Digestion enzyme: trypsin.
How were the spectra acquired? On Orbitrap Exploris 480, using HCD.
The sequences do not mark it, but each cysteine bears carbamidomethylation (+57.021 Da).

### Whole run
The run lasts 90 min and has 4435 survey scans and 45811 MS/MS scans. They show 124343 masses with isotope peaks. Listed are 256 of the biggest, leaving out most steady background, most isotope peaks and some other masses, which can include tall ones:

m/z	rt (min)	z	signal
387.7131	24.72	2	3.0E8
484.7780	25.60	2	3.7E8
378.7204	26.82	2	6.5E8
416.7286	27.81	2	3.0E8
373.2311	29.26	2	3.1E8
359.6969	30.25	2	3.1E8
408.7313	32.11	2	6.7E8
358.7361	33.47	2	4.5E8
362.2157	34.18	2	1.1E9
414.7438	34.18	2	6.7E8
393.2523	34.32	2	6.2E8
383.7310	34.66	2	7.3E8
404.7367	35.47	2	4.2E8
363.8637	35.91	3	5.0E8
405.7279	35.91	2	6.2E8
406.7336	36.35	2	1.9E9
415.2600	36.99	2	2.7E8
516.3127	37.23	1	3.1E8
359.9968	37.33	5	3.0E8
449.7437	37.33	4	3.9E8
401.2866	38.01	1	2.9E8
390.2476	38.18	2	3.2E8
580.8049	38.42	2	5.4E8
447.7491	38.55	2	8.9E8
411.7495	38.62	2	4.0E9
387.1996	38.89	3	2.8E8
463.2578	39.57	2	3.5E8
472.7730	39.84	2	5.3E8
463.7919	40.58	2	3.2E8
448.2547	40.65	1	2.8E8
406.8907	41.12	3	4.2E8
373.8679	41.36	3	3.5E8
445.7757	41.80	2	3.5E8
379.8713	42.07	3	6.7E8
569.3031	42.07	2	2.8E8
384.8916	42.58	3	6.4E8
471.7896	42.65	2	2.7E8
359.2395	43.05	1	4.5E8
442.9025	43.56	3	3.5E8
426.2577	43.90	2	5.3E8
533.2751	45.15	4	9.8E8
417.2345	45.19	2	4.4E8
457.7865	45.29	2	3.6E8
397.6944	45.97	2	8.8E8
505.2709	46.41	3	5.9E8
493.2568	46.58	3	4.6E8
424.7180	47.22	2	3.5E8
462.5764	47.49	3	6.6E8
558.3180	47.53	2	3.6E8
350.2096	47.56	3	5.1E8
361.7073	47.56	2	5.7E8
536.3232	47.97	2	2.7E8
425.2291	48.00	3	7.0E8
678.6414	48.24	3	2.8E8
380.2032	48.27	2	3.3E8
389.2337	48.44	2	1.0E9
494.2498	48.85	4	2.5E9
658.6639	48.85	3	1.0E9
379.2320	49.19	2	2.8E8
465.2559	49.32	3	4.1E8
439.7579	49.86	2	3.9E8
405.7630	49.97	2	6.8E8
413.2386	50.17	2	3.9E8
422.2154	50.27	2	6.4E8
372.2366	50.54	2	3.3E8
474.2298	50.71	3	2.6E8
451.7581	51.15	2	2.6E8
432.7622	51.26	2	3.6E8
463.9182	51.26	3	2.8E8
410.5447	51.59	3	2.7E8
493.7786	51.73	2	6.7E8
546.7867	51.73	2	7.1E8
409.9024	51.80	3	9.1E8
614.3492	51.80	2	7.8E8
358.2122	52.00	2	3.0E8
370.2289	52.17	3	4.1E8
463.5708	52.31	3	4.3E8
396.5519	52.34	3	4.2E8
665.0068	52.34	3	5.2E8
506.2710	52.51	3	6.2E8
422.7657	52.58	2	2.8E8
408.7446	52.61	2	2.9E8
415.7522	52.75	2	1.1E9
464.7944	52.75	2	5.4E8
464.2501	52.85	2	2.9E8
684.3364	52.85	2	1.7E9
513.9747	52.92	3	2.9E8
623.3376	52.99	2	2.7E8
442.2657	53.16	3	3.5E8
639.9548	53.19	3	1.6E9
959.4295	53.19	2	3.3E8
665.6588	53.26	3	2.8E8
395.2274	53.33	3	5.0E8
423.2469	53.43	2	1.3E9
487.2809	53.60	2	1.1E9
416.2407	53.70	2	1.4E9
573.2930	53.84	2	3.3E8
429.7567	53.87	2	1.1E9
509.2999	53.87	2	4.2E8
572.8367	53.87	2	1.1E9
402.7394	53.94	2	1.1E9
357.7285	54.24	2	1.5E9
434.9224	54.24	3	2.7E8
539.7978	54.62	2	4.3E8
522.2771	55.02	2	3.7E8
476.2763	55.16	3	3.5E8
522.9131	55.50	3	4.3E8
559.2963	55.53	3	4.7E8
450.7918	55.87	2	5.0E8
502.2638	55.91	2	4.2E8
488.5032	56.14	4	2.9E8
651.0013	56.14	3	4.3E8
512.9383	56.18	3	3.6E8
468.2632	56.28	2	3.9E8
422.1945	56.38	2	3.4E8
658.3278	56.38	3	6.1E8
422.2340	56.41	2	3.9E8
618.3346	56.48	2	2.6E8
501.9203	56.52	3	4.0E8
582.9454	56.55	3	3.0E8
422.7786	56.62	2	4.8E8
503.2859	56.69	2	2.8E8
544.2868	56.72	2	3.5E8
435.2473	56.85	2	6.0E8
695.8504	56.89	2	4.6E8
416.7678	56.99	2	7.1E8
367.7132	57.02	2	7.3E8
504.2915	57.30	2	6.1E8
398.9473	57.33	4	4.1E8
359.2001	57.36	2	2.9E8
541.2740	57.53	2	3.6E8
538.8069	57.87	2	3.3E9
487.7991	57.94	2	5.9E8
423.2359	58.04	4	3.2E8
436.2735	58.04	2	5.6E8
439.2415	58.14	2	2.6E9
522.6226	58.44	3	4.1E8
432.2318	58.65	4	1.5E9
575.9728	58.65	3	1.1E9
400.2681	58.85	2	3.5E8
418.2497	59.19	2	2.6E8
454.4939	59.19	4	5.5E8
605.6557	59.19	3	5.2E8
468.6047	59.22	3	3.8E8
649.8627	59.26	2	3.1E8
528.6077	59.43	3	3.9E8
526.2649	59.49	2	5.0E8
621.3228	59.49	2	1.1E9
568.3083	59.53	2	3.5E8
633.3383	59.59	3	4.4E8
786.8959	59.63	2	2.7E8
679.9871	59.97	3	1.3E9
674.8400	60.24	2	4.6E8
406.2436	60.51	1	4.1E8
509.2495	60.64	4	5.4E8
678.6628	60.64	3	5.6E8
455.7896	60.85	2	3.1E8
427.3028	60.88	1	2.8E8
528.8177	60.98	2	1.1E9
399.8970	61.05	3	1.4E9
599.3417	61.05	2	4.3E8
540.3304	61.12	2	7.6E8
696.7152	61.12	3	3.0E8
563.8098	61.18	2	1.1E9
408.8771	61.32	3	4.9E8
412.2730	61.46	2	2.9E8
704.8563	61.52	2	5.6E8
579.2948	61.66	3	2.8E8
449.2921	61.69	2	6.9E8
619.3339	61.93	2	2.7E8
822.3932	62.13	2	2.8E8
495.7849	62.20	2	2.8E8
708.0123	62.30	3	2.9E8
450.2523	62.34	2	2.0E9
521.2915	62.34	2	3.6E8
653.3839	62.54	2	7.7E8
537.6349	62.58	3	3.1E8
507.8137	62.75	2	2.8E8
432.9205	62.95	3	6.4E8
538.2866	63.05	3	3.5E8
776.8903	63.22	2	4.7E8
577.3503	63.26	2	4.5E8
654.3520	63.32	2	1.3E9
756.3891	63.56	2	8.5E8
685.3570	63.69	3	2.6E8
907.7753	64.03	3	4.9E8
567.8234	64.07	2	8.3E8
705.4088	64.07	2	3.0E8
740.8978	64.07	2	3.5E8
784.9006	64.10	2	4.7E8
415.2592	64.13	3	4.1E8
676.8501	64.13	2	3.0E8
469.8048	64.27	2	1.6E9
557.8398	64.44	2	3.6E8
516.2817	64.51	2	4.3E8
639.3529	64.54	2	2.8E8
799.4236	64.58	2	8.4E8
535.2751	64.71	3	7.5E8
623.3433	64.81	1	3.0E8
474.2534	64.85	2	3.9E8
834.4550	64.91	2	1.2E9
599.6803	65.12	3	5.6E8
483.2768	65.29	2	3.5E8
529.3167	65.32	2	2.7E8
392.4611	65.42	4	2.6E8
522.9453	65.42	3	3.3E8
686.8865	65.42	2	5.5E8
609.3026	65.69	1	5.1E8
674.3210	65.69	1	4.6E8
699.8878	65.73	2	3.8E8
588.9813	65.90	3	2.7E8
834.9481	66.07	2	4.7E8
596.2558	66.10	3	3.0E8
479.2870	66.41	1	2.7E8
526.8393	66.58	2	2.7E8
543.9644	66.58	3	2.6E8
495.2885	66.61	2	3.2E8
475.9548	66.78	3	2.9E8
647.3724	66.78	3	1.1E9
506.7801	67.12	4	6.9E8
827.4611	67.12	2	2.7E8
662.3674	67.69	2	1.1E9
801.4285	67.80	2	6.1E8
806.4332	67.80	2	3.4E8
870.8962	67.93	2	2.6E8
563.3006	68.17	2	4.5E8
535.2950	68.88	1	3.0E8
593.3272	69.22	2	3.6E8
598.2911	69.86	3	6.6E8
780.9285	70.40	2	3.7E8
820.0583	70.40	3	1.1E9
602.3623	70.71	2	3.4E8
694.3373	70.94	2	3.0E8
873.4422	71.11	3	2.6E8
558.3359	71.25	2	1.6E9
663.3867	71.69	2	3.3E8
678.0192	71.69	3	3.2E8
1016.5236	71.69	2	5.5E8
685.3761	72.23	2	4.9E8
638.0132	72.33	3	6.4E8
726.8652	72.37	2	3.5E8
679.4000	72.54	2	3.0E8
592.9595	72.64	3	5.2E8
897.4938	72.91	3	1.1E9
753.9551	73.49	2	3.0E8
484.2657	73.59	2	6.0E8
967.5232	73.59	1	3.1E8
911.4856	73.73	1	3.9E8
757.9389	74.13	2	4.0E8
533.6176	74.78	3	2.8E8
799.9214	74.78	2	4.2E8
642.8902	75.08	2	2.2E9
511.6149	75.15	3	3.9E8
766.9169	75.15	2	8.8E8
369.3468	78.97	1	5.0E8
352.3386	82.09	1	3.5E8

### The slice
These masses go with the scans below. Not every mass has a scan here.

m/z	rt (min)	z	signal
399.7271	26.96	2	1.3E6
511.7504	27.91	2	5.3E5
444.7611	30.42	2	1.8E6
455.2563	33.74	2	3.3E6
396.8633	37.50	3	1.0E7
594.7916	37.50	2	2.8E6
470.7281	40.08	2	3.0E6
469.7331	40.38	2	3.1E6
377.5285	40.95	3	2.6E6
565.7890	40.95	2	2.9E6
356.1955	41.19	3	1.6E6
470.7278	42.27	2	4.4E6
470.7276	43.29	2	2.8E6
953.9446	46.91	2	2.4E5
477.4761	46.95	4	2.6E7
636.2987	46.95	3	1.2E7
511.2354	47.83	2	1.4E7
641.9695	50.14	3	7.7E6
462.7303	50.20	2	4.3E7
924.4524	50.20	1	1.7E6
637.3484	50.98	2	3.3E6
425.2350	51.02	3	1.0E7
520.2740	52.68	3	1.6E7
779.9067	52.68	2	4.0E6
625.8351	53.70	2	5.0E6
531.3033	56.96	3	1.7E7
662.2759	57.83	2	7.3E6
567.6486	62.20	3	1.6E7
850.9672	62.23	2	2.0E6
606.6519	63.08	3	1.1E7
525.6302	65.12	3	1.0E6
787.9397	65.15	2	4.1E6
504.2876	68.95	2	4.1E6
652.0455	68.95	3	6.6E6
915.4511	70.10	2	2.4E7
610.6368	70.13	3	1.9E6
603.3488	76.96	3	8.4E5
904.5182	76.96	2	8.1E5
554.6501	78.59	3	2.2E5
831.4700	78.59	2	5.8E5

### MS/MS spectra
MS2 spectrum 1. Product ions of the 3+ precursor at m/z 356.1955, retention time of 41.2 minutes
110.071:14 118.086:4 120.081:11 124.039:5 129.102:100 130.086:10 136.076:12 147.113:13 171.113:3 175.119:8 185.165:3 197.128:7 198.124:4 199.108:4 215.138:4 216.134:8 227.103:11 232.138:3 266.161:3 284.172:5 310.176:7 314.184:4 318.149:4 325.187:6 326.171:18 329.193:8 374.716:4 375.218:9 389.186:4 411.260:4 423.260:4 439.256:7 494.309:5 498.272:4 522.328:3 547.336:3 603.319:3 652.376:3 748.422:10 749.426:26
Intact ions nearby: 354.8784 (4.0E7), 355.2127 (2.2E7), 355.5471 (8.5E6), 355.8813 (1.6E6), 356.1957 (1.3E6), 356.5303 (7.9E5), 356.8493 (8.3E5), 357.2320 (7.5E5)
Peak annotations: 147.113 is y1 +K, 284.172 is y2 +H, 494.309 is y4 +PI, 749.426 is y7 +APS, 375.218 is y7²⁺, 318.149 is b3 +M(ox)GI, 389.186 is b4 +A, 129.102 is y1-H2O, 130.086 is y1-NH3, 266.161 is y2-H2O, 325.187 is b4-CH4SO, 110.071 is immonium H
Possible sequences:
1. M(ox)GIAPSPIHK (firm, 99%)

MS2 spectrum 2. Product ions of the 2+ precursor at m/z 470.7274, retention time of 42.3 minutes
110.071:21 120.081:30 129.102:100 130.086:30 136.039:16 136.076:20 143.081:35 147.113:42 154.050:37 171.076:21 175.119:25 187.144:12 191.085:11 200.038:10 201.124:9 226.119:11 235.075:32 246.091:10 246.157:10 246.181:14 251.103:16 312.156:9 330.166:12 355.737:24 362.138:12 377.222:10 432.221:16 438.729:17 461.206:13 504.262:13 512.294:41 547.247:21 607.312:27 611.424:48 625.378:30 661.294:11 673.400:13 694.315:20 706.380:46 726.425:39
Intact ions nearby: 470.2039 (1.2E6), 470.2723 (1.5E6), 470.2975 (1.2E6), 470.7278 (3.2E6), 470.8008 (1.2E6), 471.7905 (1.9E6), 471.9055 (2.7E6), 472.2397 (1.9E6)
Peak annotations: 147.113 is y1 +K, 246.181 is y2 +V, 377.222 is y3 +M, 607.312 is y5 +TE, 706.380 is y6 +V, 235.075 is b2 +SM(ox), 129.102 is y1-H2O, 130.086 is y1-NH3, 171.076 is b2-CH4SO, 438.729 is parent-CH4SO²⁺, 312.156 is internal VTE-H2O, 330.166 is internal VTE, 362.138 is internal TEM, 461.206 is internal VTEM
Possible sequences:
1. SM(ox)VTEMVK (firm, 99%)

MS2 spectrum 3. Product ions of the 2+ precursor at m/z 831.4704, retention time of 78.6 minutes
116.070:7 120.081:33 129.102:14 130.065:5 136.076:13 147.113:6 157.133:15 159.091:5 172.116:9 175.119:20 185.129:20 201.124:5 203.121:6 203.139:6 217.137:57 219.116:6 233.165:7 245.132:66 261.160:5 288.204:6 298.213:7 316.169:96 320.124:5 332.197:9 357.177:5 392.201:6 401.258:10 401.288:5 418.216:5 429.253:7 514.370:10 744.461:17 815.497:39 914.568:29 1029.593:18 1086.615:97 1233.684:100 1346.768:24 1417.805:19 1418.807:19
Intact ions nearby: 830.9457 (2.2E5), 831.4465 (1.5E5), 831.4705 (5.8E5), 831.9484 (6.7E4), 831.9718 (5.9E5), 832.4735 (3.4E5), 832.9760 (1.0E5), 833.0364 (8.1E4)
Peak annotations: 175.119 is y1 +R, 288.204 is y2 +I, 401.288 is y3 +L, 514.370 is y4 +L, 744.461 is y6 +TE, 815.497 is y7 +A, 914.568 is y8 +V, 1029.593 is y9 +D, 1086.615 is y10 +G, 1233.684 is y11 +F, 1346.768 is y12 +L, 1417.805 is y13 +A, 245.132 is b2 +ML, 316.169 is b3 +A, 429.253 is b4 +L, 217.137 is a2, 401.258 is a4, 157.133 is internal LA-CO, 185.129 is internal LA, 233.165 is internal LF-CO, 261.160 is internal LF, 298.213 is internal LAL, 320.124 is internal FGD, 332.197 is internal ALF, 120.081 is immonium F, 1418.807 is y13+i
Possible sequences:
1. MLALFGDVATELLIR (firm, 99%)

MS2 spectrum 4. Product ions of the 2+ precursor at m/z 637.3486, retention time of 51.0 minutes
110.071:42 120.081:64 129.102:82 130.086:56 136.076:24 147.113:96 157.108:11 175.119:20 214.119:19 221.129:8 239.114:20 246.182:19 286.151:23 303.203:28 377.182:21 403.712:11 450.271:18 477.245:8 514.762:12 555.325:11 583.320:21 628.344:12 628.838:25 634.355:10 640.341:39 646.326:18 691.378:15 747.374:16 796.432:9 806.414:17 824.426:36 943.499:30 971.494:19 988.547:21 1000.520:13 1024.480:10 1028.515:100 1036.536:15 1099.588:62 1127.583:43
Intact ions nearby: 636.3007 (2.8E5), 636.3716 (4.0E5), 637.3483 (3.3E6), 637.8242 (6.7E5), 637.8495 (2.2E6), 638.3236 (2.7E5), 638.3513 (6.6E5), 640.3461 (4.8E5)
Peak annotations: 147.113 is y1 +K, 246.182 is y2 +V, 303.203 is y3 +G, 450.271 is y4 +F, 634.355 is y6 +PS, 691.378 is y7 +G, 988.547 is y10 +PSL, 286.151 is b2 +RE, 583.320 is b5 +PSL, 640.341 is b6 +G, 824.426 is b8 +PS, 971.494 is b9 +F, 1028.515 is b10 +G, 514.762 is b10²⁺, 1127.583 is b11 +V, 129.102 is y1-H2O, 130.086 is y1-NH3, 1099.588 is y11-H2O, 806.414 is b8-H2O, 403.712 is b8-H2O²⁺, 477.245 is b9-H2O²⁺, 555.325 is a5, 796.432 is a8, 943.499 is a9, 1000.520 is a10, 628.344 is parent-H2O²⁺, 628.838 is parent-NH3²⁺, 120.081 is immonium F
Possible sequences:
1. REPSLGPSFGVK (firm, 99%)

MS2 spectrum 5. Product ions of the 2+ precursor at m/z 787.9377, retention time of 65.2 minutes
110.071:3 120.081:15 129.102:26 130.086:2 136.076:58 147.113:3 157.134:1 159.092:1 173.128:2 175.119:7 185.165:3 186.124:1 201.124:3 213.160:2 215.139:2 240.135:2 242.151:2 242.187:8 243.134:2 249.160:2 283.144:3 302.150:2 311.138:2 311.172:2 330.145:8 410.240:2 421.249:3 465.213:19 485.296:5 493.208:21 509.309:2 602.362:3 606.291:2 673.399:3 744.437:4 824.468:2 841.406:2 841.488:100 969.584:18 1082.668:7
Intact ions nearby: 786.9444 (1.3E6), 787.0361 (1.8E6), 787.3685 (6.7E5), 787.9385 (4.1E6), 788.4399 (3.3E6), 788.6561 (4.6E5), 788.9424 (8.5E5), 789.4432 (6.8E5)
Peak annotations: 175.119 is y1 +R, 602.362 is y6, 673.399 is y7 +A, 744.437 is y8 +A, 841.488 is y9 +P, 421.249 is y9²⁺, 969.584 is y10 +K, 485.296 is y10²⁺, 1082.668 is y11 +L, 330.145 is b3 +(pyro)-QAF, 493.208 is b4 +Y, 606.291 is b5 +L, 824.468 is y9-NH3, 302.150 is a3, 465.213 is a4, 240.135 is internal PAA, 242.151 is internal AAV, 242.187 is internal LK, 283.144 is internal FY-CO, 311.138 is internal FY, 311.172 is internal PAAA, 410.240 is internal PAAAV, 509.309 is internal PAAAVV, 120.081 is immonium F, 136.076 is immonium Y
Possible sequences:
1. (pyro)-QAFYLKPAAAVVSAR (firm, 99%)

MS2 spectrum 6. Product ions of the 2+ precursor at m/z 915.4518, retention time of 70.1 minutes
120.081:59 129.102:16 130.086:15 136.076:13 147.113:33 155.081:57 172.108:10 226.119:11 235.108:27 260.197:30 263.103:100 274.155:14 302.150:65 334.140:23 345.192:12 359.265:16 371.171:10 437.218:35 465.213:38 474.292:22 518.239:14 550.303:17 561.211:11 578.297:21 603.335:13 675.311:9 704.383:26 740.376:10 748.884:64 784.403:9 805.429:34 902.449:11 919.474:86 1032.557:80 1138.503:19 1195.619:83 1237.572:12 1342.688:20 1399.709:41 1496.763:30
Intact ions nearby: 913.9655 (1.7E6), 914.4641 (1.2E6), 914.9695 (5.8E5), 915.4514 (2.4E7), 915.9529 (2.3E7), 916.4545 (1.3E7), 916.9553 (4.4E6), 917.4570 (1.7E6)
Peak annotations: 147.113 is y1 +K, 260.197 is y2 +L, 359.265 is y3 +V, 474.292 is y4 +D, 603.335 is y5 +E, 704.383 is y6 +T, 805.429 is y7 +T, 919.474 is y8 +N, 1032.557 is y9 +L, 1195.619 is y10 +Y, 1342.688 is y11 +F, 1399.709 is y12 +G, 1496.763 is y13 +P, 748.884 is y13²⁺, 784.403 is y14²⁺ +A, 263.103 is b2 +FD, 334.140 is b3 +A, 129.102 is y1-H2O, 130.086 is y1-NH3, 902.449 is y8-NH3, 740.376 is y13-NH3²⁺, 235.108 is a2, 155.081 is internal PG, 226.119 is internal APG, 302.150 is internal PGF, 465.213 is internal PGFY, 578.297 is internal PGFYL, 120.081 is immonium F, 136.076 is immonium Y
Possible sequences:
1. FDAPGFYLNTTEDVLK (firm, 99%)

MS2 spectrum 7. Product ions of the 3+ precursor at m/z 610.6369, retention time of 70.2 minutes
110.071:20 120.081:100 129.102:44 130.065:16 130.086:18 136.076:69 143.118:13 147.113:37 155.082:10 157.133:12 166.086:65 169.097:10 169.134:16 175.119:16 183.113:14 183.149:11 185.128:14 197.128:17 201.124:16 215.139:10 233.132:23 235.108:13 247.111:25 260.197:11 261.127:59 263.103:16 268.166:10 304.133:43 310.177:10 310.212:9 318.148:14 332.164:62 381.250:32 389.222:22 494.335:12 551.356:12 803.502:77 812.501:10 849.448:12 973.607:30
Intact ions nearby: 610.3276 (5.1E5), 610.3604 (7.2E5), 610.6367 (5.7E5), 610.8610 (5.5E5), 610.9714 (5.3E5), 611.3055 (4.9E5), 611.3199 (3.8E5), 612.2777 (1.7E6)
Same neutral mass as scan 6, in a different charge state and at about the same time. Shared peaks include scan 6's b2, y1 and y2.
Peak annotations: 147.113 is y1 +K, 260.197 is y2 +L, 263.103 is b2 +FD, 129.102 is y1-H2O, 130.086 is y1-NH3, 235.108 is a2, 120.081 is immonium F, 136.076 is immonium Y
Possible sequences:
1. FDAPGFYLNTTEDVLK (tentative, 60%)

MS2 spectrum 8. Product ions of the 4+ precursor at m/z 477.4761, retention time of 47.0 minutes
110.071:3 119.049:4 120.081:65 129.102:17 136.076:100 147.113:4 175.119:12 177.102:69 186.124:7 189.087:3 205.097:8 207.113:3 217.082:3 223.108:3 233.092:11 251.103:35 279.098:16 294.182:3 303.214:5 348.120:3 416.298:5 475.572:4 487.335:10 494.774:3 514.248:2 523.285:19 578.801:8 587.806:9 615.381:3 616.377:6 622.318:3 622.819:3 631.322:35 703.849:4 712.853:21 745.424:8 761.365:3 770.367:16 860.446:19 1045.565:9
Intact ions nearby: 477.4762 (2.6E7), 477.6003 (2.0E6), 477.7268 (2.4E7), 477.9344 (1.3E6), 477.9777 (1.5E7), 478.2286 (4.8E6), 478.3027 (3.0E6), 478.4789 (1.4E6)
Peak annotations: 175.119 is y1 +R, 303.214 is y2 +K, 416.298 is y3 +I, 487.335 is y4 +A, 616.377 is y5 +E, 745.424 is y6 +E, 860.446 is y7 +D, 494.774 is y8²⁺ +K, 1045.565 is y9 +G, 523.285 is y9²⁺, 587.806 is y10²⁺ +E, 631.322 is y11²⁺ +S, 712.853 is y12²⁺ +Y, 475.572 is y12³⁺, 770.367 is y13²⁺ +D, 205.097 is b2 +GF, 578.801 is y10-H2O²⁺, 622.318 is y11-H2O²⁺, 703.849 is y12-H2O²⁺, 761.365 is y13-H2O²⁺, 177.102 is a2, 186.124 is internal GK, 189.087 is internal SE-CO, 217.082 is internal SE, 223.108 is internal YS-CO, 233.092 is internal YS-H2O, 251.103 is internal YS, 279.098 is internal YD, 120.081 is immonium F, 136.076 is immonium Y, 622.819 is y11-H2O²⁺+i
Possible sequences:
1. GFYDYSEGKDEEAIKR (firm, 99%)

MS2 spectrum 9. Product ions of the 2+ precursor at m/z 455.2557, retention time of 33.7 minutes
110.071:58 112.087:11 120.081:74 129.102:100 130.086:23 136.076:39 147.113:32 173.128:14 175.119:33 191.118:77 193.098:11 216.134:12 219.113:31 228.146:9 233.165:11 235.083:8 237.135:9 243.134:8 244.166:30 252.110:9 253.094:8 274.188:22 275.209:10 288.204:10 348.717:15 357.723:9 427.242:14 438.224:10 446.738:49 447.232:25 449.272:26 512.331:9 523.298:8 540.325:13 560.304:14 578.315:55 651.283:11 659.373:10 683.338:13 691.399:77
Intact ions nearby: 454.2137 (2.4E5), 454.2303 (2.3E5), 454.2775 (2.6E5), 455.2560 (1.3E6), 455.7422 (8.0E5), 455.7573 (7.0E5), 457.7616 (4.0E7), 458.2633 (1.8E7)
Peak annotations: 147.113 is y1 +K, 275.209 is y2 +K, 449.272 is y4 +SS, 578.315 is y5 +E, 691.399 is y6 +I, 219.113 is b2 +AF, 129.102 is y1-H2O, 130.086 is y1-NH3, 216.134 is y4-H2O²⁺, 560.304 is y5-H2O, 191.118 is a2, 446.738 is parent-NH3²⁺, 243.134 is internal IE, 120.081 is immonium F
Possible sequences:
1. AFIESSKK (good, 90%)

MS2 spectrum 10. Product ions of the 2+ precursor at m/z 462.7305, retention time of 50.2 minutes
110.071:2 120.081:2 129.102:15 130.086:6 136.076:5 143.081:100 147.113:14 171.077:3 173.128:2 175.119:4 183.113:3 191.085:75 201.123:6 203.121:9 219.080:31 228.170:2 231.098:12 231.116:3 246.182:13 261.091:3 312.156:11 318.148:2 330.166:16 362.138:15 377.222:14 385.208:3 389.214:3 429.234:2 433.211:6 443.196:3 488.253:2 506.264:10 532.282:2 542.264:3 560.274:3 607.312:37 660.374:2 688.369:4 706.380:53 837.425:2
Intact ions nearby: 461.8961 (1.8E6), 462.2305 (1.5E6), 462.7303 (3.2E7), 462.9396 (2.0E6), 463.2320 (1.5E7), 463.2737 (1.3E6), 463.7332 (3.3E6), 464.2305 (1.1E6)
Relative to scan 2, the neutral mass is about 15.99 Da lighter. Shared peaks include that scan's y1, y2, y3, y5 and y6. Shifted by that mass: that scan's b2 to 219.080.
Peak annotations: 147.113 is y1 +K, 246.182 is y2 +V, 377.222 is y3 +M, 506.264 is y4 +E, 607.312 is y5 +T, 706.380 is y6 +V, 837.425 is y7 +M, 219.080 is b2 +SM, 318.148 is b3 +V, 129.102 is y1-H2O, 130.086 is y1-NH3, 228.170 is y2-H2O, 488.253 is y4-H2O, 688.369 is y6-H2O, 191.085 is a2, 173.128 is internal VT-CO, 183.113 is internal VT-H2O, 201.123 is internal VT, 203.121 is internal MV-CO, 231.098 is internal TE, 231.116 is internal MV, 261.091 is internal EM, 312.156 is internal VTE-H2O, 330.166 is internal VTE, 362.138 is internal TEM
Possible sequences:
1. SMVTEMVK (firm, 99%)

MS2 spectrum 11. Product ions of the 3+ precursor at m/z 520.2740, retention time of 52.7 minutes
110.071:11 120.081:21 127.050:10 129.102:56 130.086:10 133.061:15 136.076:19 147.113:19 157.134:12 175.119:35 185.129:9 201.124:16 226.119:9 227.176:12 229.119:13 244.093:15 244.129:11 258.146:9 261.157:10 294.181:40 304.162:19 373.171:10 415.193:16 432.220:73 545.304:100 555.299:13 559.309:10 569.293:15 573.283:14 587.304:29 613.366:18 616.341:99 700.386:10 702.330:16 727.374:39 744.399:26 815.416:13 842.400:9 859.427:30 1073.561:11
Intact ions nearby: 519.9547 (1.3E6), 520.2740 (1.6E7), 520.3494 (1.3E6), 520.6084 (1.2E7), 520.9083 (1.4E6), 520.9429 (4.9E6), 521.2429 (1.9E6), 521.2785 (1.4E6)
Peak annotations: 175.119 is y1 +R, 304.162 is y2 +E, 432.220 is y3 +Q, 545.304 is y4 +L, 616.341 is y5 +A, 744.399 is y6 +Q, 859.427 is y7 +D, 1073.561 is y9 +TI, 229.119 is b2 +ID, 587.304 is b5 +KET, 700.386 is b6 +I, 815.416 is b7 +D, 415.193 is y3-NH3, 727.374 is y6-NH3, 842.400 is y7-NH3, 569.293 is b5-H2O, 555.299 is b10-H2O²⁺, 201.124 is a2, 559.309 is a5, 157.134 is internal AL-CO, 185.129 is internal AL, 244.093 is internal DQ, 244.129 is internal DK, 258.146 is internal KE, 373.171 is internal DKE
Possible sequences:
1. IDKETIDQALQER (firm, 99%)

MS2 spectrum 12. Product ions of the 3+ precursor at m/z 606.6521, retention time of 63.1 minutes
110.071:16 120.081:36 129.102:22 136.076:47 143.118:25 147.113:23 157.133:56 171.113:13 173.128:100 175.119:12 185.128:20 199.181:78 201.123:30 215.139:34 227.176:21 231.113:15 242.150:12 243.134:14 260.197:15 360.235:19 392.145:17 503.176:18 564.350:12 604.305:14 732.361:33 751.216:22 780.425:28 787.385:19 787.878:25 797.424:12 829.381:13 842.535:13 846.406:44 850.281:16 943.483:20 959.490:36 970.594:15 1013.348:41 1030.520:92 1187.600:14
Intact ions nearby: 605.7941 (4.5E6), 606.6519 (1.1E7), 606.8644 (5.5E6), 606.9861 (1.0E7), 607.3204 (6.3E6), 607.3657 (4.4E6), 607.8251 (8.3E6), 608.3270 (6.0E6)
Peak annotations: 147.113 is y1 +K, 360.235 is y3 +GR, 604.305 is y5 +ED, 732.361 is y6 +Q, 846.406 is y7 +N, 959.490 is y8 +L, 1187.600 is y10 +DI, 227.176 is b2 +II, 129.102 is y1-H2O, 829.381 is y7-NH3, 787.385 is y13-H2O²⁺, 787.878 is y13-NH3²⁺, 199.181 is a2, 392.145 is internal FED, 120.081 is immonium F
Possible sequences:
1. IIQFEDILNQEDGRK (firm, 99%)

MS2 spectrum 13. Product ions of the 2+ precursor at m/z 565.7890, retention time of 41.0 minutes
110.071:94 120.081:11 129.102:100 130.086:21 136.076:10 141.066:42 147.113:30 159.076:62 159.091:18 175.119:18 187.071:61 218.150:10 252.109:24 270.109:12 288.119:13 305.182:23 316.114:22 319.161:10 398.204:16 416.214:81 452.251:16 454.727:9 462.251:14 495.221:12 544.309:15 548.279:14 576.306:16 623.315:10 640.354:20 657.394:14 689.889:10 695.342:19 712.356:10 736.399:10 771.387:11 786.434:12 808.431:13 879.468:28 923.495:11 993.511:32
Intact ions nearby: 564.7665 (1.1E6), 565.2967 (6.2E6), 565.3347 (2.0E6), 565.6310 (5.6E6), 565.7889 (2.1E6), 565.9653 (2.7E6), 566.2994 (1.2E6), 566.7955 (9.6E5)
Peak annotations: 175.119 is y1 +R, 548.279 is y6, 695.342 is y7 +F, 808.431 is y8 +L, 879.468 is y9 +A, 993.511 is y10 +N, 252.109 is b2 +HN, 319.161 is b6-NH3²⁺, 110.071 is immonium H, 120.081 is immonium F
Possible sequences:
1. HNALFAGGSTR (firm, 99%)

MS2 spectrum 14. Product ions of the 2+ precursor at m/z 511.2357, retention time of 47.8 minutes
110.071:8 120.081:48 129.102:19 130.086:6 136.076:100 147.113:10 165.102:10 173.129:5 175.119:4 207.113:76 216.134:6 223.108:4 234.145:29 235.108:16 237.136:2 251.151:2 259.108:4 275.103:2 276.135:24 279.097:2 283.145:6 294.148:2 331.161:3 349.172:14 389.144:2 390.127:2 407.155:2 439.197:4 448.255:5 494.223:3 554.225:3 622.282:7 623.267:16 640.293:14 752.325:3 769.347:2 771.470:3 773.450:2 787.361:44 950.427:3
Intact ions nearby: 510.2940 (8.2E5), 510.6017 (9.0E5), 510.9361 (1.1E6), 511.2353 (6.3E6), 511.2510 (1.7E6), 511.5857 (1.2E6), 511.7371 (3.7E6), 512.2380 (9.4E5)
Peak annotations: 147.113 is y1 +K, 234.145 is y2 +S, 349.172 is y3 +D, 640.293 is y5 +QY, 787.361 is y6 +F, 950.427 is y7 +Y, 235.108 is b2 +AY, 129.102 is y1-H2O, 130.086 is y1-NH3, 216.134 is y2-H2O, 331.161 is y3-H2O, 494.223 is y4-H2O, 622.282 is y5-H2O, 623.267 is y5-NH3, 769.347 is y6-H2O, 207.113 is a2, 276.135 is internal FQ, 279.097 is internal YD, 407.155 is internal QYD, 439.197 is internal YFQ, 554.225 is internal FQYD, 120.081 is immonium F, 136.076 is immonium Y
Possible sequences:
1. AYFQYDSK (firm, 99%)

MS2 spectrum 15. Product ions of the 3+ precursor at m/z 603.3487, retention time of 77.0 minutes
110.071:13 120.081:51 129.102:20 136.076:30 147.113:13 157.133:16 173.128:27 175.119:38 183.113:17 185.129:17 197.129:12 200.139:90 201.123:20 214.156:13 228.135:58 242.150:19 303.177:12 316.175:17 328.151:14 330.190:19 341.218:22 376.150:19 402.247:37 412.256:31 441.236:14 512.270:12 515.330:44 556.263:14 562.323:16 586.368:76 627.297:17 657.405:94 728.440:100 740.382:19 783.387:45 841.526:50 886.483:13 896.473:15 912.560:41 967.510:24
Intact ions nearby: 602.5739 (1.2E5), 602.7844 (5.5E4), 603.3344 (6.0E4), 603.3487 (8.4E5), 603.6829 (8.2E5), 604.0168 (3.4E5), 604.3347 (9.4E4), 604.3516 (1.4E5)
Peak annotations: 175.119 is y1 +R, 303.177 is y2 +Q, 402.247 is y3 +V, 515.330 is y4 +L, 586.368 is y5 +A, 657.405 is y6 +A, 728.440 is y7 +A, 841.526 is y8 +L, 912.560 is y9 +A, 228.135 is b2 +NL, 341.218 is b3 +I, 783.387 is b7, 896.473 is b8 +I, 967.510 is b9 +A, 200.139 is a2, 157.133 is internal IA-CO, 185.129 is internal IA, 328.151 is internal PTE, 412.256 is internal ALVQ, 441.236 is internal PTEI, 512.270 is internal PTEIA
Possible sequences:
1. NLIDPTEIALAAALVQR (firm, 99%)

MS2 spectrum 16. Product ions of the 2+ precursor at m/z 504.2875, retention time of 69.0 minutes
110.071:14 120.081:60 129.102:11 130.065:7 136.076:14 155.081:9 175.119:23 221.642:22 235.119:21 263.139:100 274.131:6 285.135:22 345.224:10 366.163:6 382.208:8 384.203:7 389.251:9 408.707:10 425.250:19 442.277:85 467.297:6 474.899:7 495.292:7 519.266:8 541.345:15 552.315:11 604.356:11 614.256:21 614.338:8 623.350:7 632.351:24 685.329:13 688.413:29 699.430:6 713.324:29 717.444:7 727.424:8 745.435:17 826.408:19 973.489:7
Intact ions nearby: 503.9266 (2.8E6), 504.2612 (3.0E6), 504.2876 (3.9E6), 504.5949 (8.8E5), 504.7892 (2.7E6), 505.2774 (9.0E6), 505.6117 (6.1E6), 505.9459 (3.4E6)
Peak annotations: 263.139 is y2 +PF, 235.119 is b2 +HP, 519.266 is b6, 632.351 is b7 +I, 745.435 is b8 +L, 274.131 is b3-H2O, 614.338 is b7-H2O, 727.424 is b8-H2O, 604.356 is a7, 717.444 is a8, 382.208 is internal PGAVG, 495.292 is internal PGAVGI, 110.071 is immonium H, 120.081 is immonium F
Possible sequences:
1. HPGAVGILPF (fair, 80%)

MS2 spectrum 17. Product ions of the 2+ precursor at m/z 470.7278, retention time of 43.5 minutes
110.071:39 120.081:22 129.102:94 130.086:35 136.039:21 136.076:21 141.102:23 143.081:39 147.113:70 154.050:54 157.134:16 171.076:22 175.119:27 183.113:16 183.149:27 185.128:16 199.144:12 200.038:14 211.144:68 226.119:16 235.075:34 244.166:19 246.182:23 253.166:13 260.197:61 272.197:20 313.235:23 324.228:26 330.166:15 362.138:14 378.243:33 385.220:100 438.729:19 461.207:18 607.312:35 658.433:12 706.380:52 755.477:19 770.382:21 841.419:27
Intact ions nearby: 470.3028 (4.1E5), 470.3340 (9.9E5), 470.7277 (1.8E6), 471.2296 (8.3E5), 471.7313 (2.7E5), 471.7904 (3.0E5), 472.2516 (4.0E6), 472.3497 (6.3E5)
The same precursor as scan 2. Shared peaks include that scan's b2, y1, y2, y5 and y6.
Peak annotations: 147.113 is y1 +K, 246.182 is y2 +V, 607.312 is y5 +TEM, 706.380 is y6 +V, 235.075 is b2 +SM(ox), 129.102 is y1-H2O, 130.086 is y1-NH3, 171.076 is b2-CH4SO, 438.729 is parent-CH4SO²⁺, 330.166 is internal VTE, 362.138 is internal TEM, 461.207 is internal VTEM
Possible sequences:
1. SM(ox)VTEMVK (firm, 99%)

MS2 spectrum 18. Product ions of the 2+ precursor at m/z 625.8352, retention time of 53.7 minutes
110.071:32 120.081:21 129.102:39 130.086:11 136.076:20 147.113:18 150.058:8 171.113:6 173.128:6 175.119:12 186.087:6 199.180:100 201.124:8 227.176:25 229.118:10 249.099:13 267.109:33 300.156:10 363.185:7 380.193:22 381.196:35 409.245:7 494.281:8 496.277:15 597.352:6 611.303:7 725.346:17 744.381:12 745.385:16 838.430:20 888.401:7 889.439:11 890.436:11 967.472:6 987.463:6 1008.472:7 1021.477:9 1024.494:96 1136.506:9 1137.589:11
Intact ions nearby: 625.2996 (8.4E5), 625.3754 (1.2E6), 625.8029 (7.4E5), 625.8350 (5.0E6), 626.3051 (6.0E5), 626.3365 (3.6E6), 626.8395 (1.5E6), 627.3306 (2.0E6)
Peak annotations: 147.113 is y1 +K, 409.245 is y3 +YV, 496.277 is y4 +S, 611.303 is y5 +D, 725.346 is y6 +N, 838.430 is y7 +I, 967.472 is y8 +E, 1024.494 is y9 +G, 227.176 is b2 +II, 129.102 is y1-H2O, 130.086 is y1-NH3, 199.180 is a2, 171.113 is internal IG, 300.156 is internal IGE, 136.076 is immonium Y
Possible sequences:
1. IIGEINDSYVK (firm, 99%)

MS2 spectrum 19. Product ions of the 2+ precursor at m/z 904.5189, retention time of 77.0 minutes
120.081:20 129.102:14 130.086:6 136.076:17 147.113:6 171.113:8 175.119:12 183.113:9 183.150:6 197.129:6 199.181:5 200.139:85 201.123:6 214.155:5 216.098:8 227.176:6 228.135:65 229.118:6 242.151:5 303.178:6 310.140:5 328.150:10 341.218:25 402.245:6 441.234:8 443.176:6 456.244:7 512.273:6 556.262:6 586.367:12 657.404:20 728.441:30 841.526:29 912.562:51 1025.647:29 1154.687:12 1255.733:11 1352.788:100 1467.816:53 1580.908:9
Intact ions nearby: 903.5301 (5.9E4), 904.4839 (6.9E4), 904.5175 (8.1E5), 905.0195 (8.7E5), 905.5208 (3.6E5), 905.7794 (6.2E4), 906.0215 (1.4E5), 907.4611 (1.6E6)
Same neutral mass as scan 15, in a different charge state and at about the same time. Recurring here: scan 15's y1, y2, y3, y5, y6, y7, y8 and y9.
Peak annotations: 175.119 is y1 +R, 303.178 is y2 +Q, 402.245 is y3 +V, 586.367 is y5 +AL, 657.404 is y6 +A, 728.441 is y7 +A, 841.526 is y8 +L, 912.562 is y9 +A, 1025.647 is y10 +I, 1154.687 is y11 +E, 1255.733 is y12 +T, 1352.788 is y13 +P, 1467.816 is y14 +D, 1580.908 is y15 +I, 228.135 is b2 +NL, 341.218 is b3 +I, 456.244 is b4 +D, 200.139 is a2, 199.181 is internal LI-CO, 201.123 is internal ID-CO, 227.176 is internal LI, 229.118 is internal ID, 310.140 is internal PTE-H2O, 328.150 is internal PTE, 441.234 is internal PTEI, 443.176 is internal DPTE, 512.273 is internal PTEIA
Possible sequences:
1. NLIDPTEIALAAALVQR (firm, 99%)

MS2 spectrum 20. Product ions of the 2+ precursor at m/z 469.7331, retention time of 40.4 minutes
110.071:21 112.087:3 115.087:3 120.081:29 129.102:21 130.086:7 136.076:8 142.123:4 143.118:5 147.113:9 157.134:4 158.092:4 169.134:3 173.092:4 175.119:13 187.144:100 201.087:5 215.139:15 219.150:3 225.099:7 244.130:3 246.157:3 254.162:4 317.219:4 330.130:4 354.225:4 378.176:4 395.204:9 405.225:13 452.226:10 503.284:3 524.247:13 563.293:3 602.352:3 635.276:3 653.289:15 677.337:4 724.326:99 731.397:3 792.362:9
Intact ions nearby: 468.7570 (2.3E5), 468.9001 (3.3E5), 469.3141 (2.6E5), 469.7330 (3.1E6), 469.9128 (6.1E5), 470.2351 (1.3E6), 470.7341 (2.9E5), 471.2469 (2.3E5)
Peak annotations: 175.119 is y1 +R, 395.204 is y3 +YG, 524.247 is y4 +E, 653.289 is y5 +E, 724.326 is y6 +A, 215.139 is b2 +TI, 158.092 is y1-NH3, 378.176 is y3-NH3, 635.276 is y5-H2O, 187.144 is a2, 173.092 is internal AE-CO, 201.087 is internal AE, 330.130 is internal AEE, 112.087 is immonium R-NH3, 136.076 is immonium Y
Possible sequences:
1. TIAEEYGR (firm, 99%)

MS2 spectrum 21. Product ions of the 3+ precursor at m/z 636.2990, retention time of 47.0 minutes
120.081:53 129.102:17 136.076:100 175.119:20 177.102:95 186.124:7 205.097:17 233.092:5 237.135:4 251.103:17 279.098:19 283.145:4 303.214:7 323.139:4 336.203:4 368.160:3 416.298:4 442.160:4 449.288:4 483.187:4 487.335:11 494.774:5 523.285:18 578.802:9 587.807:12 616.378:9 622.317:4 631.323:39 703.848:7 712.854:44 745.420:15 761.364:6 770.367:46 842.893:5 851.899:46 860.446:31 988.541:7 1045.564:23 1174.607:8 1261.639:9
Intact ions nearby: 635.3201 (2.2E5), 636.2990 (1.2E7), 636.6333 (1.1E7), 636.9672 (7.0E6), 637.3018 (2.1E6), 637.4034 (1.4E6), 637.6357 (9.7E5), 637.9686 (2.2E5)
The same neutral mass as scan 8, at another charge and at about the same time. Recurring here: that scan's y7, y8²⁺, y9, y9²⁺, y10²⁺, y11²⁺, y12²⁺ and y13²⁺.
Peak annotations: 175.119 is y1 +R, 303.214 is y2 +K, 416.298 is y3 +I, 487.335 is y4 +A, 616.378 is y5 +E, 745.420 is y6 +E, 860.446 is y7 +D, 988.541 is y8 +K, 494.774 is y8²⁺, 1045.564 is y9 +G, 523.285 is y9²⁺, 1174.607 is y10 +E, 587.807 is y10²⁺, 1261.639 is y11 +S, 631.323 is y11²⁺, 712.854 is y12²⁺ +Y, 770.367 is y13²⁺ +D, 851.899 is y14²⁺ +Y, 205.097 is b2 +GF, 368.160 is b3 +Y, 483.187 is b4 +D, 578.802 is y10-H2O²⁺, 622.317 is y11-H2O²⁺, 703.848 is y12-H2O²⁺, 761.364 is y13-H2O²⁺, 842.893 is y14-H2O²⁺, 177.102 is a2, 186.124 is internal GK, 233.092 is internal YS-H2O, 251.103 is internal YS, 279.098 is internal YD, 442.160 is internal YDY, 120.081 is immonium F, 136.076 is immonium Y
Possible sequences:
1. GFYDYSEGKDEEAIKR (firm, 99%)

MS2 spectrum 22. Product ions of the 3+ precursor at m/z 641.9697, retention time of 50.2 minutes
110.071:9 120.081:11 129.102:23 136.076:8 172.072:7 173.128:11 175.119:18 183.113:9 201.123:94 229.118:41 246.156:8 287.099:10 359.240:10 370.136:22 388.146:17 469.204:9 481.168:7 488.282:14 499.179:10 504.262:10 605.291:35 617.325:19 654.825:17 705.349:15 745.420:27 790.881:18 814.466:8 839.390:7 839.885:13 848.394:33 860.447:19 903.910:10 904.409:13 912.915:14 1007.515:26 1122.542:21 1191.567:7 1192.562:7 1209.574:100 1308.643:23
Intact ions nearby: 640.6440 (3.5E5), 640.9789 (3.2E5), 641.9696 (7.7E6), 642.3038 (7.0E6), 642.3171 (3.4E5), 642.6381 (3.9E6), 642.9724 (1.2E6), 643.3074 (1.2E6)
Peak annotations: 175.119 is y1 +R, 246.156 is y2 +A, 359.240 is y3 +I, 488.282 is y4 +E, 617.325 is y5 +E, 745.420 is y6 +K, 860.447 is y7 +D, 1007.515 is y8 +F, 504.262 is y8²⁺, 1122.542 is y9 +D, 1209.574 is y10 +S, 605.291 is y10²⁺, 1308.643 is y11 +V, 654.825 is y11²⁺, 705.349 is y12²⁺ +T, 790.881 is y14²⁺ +GN, 848.394 is y15²⁺ +D, 912.915 is y16²⁺ +E, 229.118 is b2 +VE, 1191.567 is y10-H2O, 839.390 is y15-H2O²⁺, 903.910 is y16-H2O²⁺, 904.409 is y16-NH3²⁺, 201.123 is a2, 172.072 is internal GN, 287.099 is internal DGN, 388.146 is internal DGNT, 120.081 is immonium F, 839.885 is y15-H2O²⁺+i, 1192.562 is y10-H2O+i
Possible sequences:
1. VEDGNTVSDFDKEEIAR (firm, 99%)

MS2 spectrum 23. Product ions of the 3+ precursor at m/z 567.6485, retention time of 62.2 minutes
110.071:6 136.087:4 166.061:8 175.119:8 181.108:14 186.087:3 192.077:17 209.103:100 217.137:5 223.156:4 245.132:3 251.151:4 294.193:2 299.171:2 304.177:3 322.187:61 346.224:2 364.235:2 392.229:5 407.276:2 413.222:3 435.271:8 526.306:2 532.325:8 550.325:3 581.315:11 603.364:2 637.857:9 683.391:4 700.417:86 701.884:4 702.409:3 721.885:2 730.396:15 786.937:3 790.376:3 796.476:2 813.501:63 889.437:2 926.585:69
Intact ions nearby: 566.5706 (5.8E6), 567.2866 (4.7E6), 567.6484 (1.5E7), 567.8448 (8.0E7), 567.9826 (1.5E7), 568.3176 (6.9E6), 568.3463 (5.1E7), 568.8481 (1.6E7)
Peak annotations: 175.119 is y1 +R, 581.315 is y10²⁺, 637.857 is y11²⁺ +I, 701.884 is y12²⁺ +Q, 730.396 is y13²⁺ +G, 786.937 is y14²⁺ +L, 299.171 is b4, 721.885 is y13-NH3²⁺
Possible sequences:
1. GALGQIGSELTTELRR (good, 90%)

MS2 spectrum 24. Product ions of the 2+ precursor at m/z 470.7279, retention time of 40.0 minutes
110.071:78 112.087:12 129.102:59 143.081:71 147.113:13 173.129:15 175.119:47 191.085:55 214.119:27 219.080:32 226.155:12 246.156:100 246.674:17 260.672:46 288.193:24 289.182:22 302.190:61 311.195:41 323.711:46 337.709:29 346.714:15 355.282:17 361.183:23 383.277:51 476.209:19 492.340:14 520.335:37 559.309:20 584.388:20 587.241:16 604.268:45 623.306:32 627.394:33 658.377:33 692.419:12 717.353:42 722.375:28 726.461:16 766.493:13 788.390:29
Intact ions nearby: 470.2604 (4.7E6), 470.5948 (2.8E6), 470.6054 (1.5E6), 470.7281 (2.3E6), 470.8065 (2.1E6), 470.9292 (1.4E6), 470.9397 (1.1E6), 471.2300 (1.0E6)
Compared with scan 10, this peptide measures about 15.99 Da heavier. The peaks in common include scan 10's b2 and y1. Shifted by that mass: that scan's y5 to 623.306, y6 to 722.375.
Peak annotations: 147.113 is y1 +K, 623.306 is y5, 722.375 is y6 +V, 219.080 is b2 +SM, 129.102 is y1-H2O, 559.309 is y5-CH4SO, 658.377 is y6-CH4SO, 191.085 is a2
Possible sequences:
1. SMVTEM(ox)VK (tentative, 60%)

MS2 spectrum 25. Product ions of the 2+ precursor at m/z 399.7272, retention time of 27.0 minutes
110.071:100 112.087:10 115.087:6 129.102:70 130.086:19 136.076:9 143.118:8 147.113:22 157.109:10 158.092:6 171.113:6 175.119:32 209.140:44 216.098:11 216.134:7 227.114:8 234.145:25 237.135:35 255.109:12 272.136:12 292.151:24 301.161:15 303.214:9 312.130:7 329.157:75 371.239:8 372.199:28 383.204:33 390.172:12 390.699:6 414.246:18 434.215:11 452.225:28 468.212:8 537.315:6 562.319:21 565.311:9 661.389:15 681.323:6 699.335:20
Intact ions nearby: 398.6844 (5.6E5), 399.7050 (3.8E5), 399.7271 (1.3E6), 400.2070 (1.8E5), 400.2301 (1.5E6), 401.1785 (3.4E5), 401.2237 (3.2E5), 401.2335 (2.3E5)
Peak annotations: 147.113 is y1 +K, 234.145 is y2 +S, 562.319 is y5 +SQI, 661.389 is y6 +V, 237.135 is b2 +HV, 452.225 is b4 +SQ, 565.311 is b5 +I, 129.102 is y1-H2O, 130.086 is y1-NH3, 216.134 is y2-H2O, 434.215 is b4-H2O, 209.140 is a2, 537.315 is a5, 216.098 is internal SQ, 110.071 is immonium H
Possible sequences:
1. HVSQISK (firm, 98%)

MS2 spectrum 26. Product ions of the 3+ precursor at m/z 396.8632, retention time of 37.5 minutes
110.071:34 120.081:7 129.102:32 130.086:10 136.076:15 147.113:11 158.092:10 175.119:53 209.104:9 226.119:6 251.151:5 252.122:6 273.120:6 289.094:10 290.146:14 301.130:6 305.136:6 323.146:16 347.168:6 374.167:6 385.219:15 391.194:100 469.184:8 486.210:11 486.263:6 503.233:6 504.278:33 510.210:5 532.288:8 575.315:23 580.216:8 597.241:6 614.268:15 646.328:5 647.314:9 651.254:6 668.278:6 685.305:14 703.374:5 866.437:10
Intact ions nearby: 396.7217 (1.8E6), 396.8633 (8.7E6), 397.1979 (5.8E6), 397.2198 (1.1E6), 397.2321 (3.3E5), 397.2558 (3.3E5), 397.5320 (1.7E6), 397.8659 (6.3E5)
Peak annotations: 175.119 is y1 +R, 290.146 is y2 +D, 391.194 is y3 +T, 504.278 is y4 +L, 575.315 is y5 +A, 703.374 is y6 +Q, 866.437 is y7 +Y, 323.146 is b3 +NAH, 486.210 is b4 +Y, 614.268 is b5 +Q, 685.305 is b6 +A, 273.120 is y2-NH3, 374.167 is y3-NH3, 486.263 is y4-H2O, 305.136 is b3-H2O, 469.184 is b4-NH3, 597.241 is b5-NH3, 668.278 is b6-NH3, 158.092 is a2, 209.104 is internal AH, 301.130 is internal HY, 110.071 is immonium H, 136.076 is immonium Y
Possible sequences:
1. NAHYQALTDR (firm, 99%)

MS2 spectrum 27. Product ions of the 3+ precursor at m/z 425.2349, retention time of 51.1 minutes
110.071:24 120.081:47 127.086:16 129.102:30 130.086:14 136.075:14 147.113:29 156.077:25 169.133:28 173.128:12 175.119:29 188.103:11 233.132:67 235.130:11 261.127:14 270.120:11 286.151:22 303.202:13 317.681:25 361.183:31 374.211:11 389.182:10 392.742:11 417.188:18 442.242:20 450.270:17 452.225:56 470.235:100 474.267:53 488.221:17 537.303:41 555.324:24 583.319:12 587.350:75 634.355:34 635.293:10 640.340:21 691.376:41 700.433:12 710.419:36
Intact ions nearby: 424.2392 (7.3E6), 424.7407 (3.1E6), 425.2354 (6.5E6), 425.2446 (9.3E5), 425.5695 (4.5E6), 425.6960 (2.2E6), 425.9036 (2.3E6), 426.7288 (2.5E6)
Same neutral mass as scan 4, in a different charge state and at about the same time. Shared peaks include scan 4's b2, b5, b6, y1, y3, y4, y6 and y7.
Peak annotations: 147.113 is y1 +K, 303.202 is y3 +GV, 450.270 is y4 +F, 537.303 is y5 +S, 634.355 is y6 +P, 317.681 is y6²⁺, 691.376 is y7 +G, 286.151 is b2 +RE, 470.235 is b4 +PS, 583.319 is b5 +L, 640.340 is b6 +G, 129.102 is y1-H2O, 130.086 is y1-NH3, 452.225 is b4-H2O, 442.242 is a4, 555.324 is a5, 389.182 is internal GPSF, 120.081 is immonium F
Possible sequences:
1. REPSLGPSFGVK (firm, 99%)

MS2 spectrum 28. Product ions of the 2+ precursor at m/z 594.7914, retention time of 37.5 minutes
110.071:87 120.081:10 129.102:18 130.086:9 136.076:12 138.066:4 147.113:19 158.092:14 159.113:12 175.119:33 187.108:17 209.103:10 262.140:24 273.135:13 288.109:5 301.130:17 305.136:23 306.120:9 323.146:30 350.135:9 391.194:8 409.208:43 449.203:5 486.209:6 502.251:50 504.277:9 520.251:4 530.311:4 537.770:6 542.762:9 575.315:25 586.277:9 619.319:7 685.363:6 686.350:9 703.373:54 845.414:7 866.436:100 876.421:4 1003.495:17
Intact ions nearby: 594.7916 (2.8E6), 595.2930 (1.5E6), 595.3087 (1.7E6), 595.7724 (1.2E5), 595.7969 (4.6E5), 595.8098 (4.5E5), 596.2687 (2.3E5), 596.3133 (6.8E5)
Same neutral mass as scan 26, at another charge and at about the same time. Shared peaks include that scan's b3, b4, y1, y3, y4, y5, y6 and y7.
Peak annotations: 175.119 is y1 +R, 391.194 is y3 +TD, 504.277 is y4 +L, 575.315 is y5 +A, 703.373 is y6 +Q, 866.436 is y7 +Y, 1003.495 is y8 +H, 502.251 is y8²⁺, 537.770 is y9²⁺ +A, 323.146 is b3 +NAH, 486.209 is b4 +Y, 685.363 is y6-H2O, 686.350 is y6-NH3, 305.136 is b3-H2O, 306.120 is b3-NH3, 158.092 is a2, 586.277 is parent-NH3²⁺, 209.103 is internal AH, 273.135 is internal HY-CO, 301.130 is internal HY, 110.071 is immonium H, 136.076 is immonium Y
Possible sequences:
1. NAHYQALTDR (firm, 99%)

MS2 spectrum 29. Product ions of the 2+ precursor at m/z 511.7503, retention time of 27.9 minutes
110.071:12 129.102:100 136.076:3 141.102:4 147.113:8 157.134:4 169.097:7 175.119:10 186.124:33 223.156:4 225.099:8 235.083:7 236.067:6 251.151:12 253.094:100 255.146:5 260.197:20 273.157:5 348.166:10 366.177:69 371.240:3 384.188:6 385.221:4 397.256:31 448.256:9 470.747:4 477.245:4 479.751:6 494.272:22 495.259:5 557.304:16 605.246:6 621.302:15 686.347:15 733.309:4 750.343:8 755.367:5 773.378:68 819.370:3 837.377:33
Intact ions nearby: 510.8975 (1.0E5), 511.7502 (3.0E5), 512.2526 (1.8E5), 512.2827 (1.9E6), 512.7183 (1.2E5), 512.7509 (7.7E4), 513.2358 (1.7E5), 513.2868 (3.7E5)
Peak annotations: 175.119 is y1 +R, 621.302 is y5, 750.343 is y6 +E, 837.377 is y7 +S, 186.124 is b2 +GK, 273.157 is b3 +S, 371.240 is y3-CH4SO, 557.304 is y5-CH4SO, 686.347 is y6-CH4SO, 773.378 is y7-CH4SO, 819.370 is y7-H2O, 169.097 is b2-NH3, 255.146 is b3-H2O, 384.188 is b4-H2O, 479.751 is parent-CH4SO²⁺
Possible sequences:
1. GKSEGEIM(ox)R (firm, 99%)

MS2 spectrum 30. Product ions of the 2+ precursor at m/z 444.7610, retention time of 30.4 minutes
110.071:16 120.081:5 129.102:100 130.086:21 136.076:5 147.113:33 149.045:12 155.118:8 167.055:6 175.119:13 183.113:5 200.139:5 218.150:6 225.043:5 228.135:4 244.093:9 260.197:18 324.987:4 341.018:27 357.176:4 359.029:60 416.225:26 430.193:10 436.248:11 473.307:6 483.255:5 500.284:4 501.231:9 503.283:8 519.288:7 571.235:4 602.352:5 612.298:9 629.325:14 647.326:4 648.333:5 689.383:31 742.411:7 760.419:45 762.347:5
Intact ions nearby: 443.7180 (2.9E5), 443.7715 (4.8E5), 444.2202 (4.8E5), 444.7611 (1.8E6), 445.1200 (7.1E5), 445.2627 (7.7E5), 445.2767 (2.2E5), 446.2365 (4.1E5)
Peak annotations: 147.113 is y1 +K, 260.197 is y2 +I, 503.283 is y4 +NE, 602.352 is y5 +V, 689.383 is y6 +S, 760.419 is y7 +A, 200.139 is b2 +KA, 500.284 is b5 +SVN, 629.325 is b6 +E, 742.411 is b7 +I, 129.102 is y1-H2O, 130.086 is y1-NH3, 183.113 is b2-NH3, 483.255 is b5-NH3, 612.298 is b6-NH3, 436.248 is parent-NH3²⁺, 357.176 is internal NEI, 430.193 is internal SVNE
Possible sequences:
1. KASVNEIK (firm, 99%)

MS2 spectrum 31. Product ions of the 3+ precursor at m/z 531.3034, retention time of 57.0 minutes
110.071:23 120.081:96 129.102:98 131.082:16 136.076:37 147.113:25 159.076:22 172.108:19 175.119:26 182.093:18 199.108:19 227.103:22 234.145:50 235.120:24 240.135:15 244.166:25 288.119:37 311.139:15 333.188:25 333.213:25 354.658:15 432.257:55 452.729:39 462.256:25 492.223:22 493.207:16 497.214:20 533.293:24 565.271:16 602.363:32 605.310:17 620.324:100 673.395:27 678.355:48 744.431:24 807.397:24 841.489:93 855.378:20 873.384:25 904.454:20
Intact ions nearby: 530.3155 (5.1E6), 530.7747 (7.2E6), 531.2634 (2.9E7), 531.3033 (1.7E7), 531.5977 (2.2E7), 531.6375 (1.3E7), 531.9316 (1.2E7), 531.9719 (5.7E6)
Against scan 5, this peptide measures about 17.03 Da heavier. Recurring here: scan 5's y1, y6, y7, y8 and y9.
Peak annotations: 175.119 is y1 +R, 333.188 is y3 +SA, 432.257 is y4 +V, 602.363 is y6 +AV, 673.395 is y7 +A, 744.431 is y8 +A, 841.489 is y9 +P, 182.093 is b2-H2O, 492.223 is b4-H2O, 493.207 is b4-NH3, 605.310 is b5-H2O, 172.108 is a2, 240.135 is internal PAA, 120.081 is immonium F, 136.076 is immonium Y
Possible sequences:
1. QAFYLKPAAAVVSAR (firm, 99%)
Apparently also in the isolation window: GATPHFDFVSAEVSK/3 at m/z 531.26, with 147.113 is y1, 234.145 is y2, 333.213 is y3, 462.256 is y4, 533.293 is y5, 620.324 is y6, 873.384 is b8

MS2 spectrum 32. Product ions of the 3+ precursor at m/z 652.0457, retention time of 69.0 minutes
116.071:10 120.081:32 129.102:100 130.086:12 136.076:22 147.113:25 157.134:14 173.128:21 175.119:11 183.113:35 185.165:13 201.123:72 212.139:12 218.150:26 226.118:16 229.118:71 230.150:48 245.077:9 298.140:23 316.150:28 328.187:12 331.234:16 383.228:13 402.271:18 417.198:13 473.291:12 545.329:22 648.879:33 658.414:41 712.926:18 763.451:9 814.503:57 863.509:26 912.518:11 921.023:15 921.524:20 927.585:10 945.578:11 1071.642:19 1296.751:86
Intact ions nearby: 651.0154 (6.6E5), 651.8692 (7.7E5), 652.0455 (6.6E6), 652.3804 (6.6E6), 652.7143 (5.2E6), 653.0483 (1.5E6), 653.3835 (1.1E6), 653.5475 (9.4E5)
Peak annotations: -
Possible sequences: no peptide assigned

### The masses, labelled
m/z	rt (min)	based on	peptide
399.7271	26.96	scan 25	HVSQISK
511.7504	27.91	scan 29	GKSEGEIM(ox)R
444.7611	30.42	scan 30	KASVNEIK
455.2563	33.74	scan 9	AFIESSKK
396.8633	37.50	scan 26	NAHYQALTDR
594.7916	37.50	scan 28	NAHYQALTDR
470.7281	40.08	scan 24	SMVTEM(ox)VK (uncertain)
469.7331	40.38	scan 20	TIAEEYGR
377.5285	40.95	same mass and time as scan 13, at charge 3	HNALFAGGSTR
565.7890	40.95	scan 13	HNALFAGGSTR
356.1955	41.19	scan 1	M(ox)GIAPSPIHK
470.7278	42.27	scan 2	SM(ox)VTEMVK
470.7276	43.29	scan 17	SM(ox)VTEMVK
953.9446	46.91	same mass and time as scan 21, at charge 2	GFYDYSEGKDEEAIKR
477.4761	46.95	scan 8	GFYDYSEGKDEEAIKR
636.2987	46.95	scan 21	GFYDYSEGKDEEAIKR
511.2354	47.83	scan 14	AYFQYDSK
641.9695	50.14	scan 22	VEDGNTVSDFDKEEIAR
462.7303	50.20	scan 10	SMVTEMVK
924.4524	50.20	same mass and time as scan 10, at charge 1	SMVTEMVK
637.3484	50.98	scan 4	REPSLGPSFGVK
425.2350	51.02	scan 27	REPSLGPSFGVK
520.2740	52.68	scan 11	IDKETIDQALQER
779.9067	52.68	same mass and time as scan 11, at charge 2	IDKETIDQALQER
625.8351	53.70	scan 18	IIGEINDSYVK
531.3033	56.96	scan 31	QAFYLKPAAAVVSAR
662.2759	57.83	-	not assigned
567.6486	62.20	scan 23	GALGQIGSELTTELRR
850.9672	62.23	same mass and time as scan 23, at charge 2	GALGQIGSELTTELRR
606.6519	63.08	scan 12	IIQFEDILNQEDGRK
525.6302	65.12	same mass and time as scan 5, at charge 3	(pyro)-QAFYLKPAAAVVSAR
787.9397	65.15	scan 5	(pyro)-QAFYLKPAAAVVSAR
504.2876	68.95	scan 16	HPGAVGILPF (uncertain)
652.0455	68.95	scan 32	not assigned
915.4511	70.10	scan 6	FDAPGFYLNTTEDVLK
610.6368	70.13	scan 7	FDAPGFYLNTTEDVLK (uncertain)
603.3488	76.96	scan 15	NLIDPTEIALAAALVQR
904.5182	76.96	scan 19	NLIDPTEIALAAALVQR
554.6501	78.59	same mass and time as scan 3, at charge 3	MLALFGDVATELLIR
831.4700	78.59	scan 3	MLALFGDVATELLIR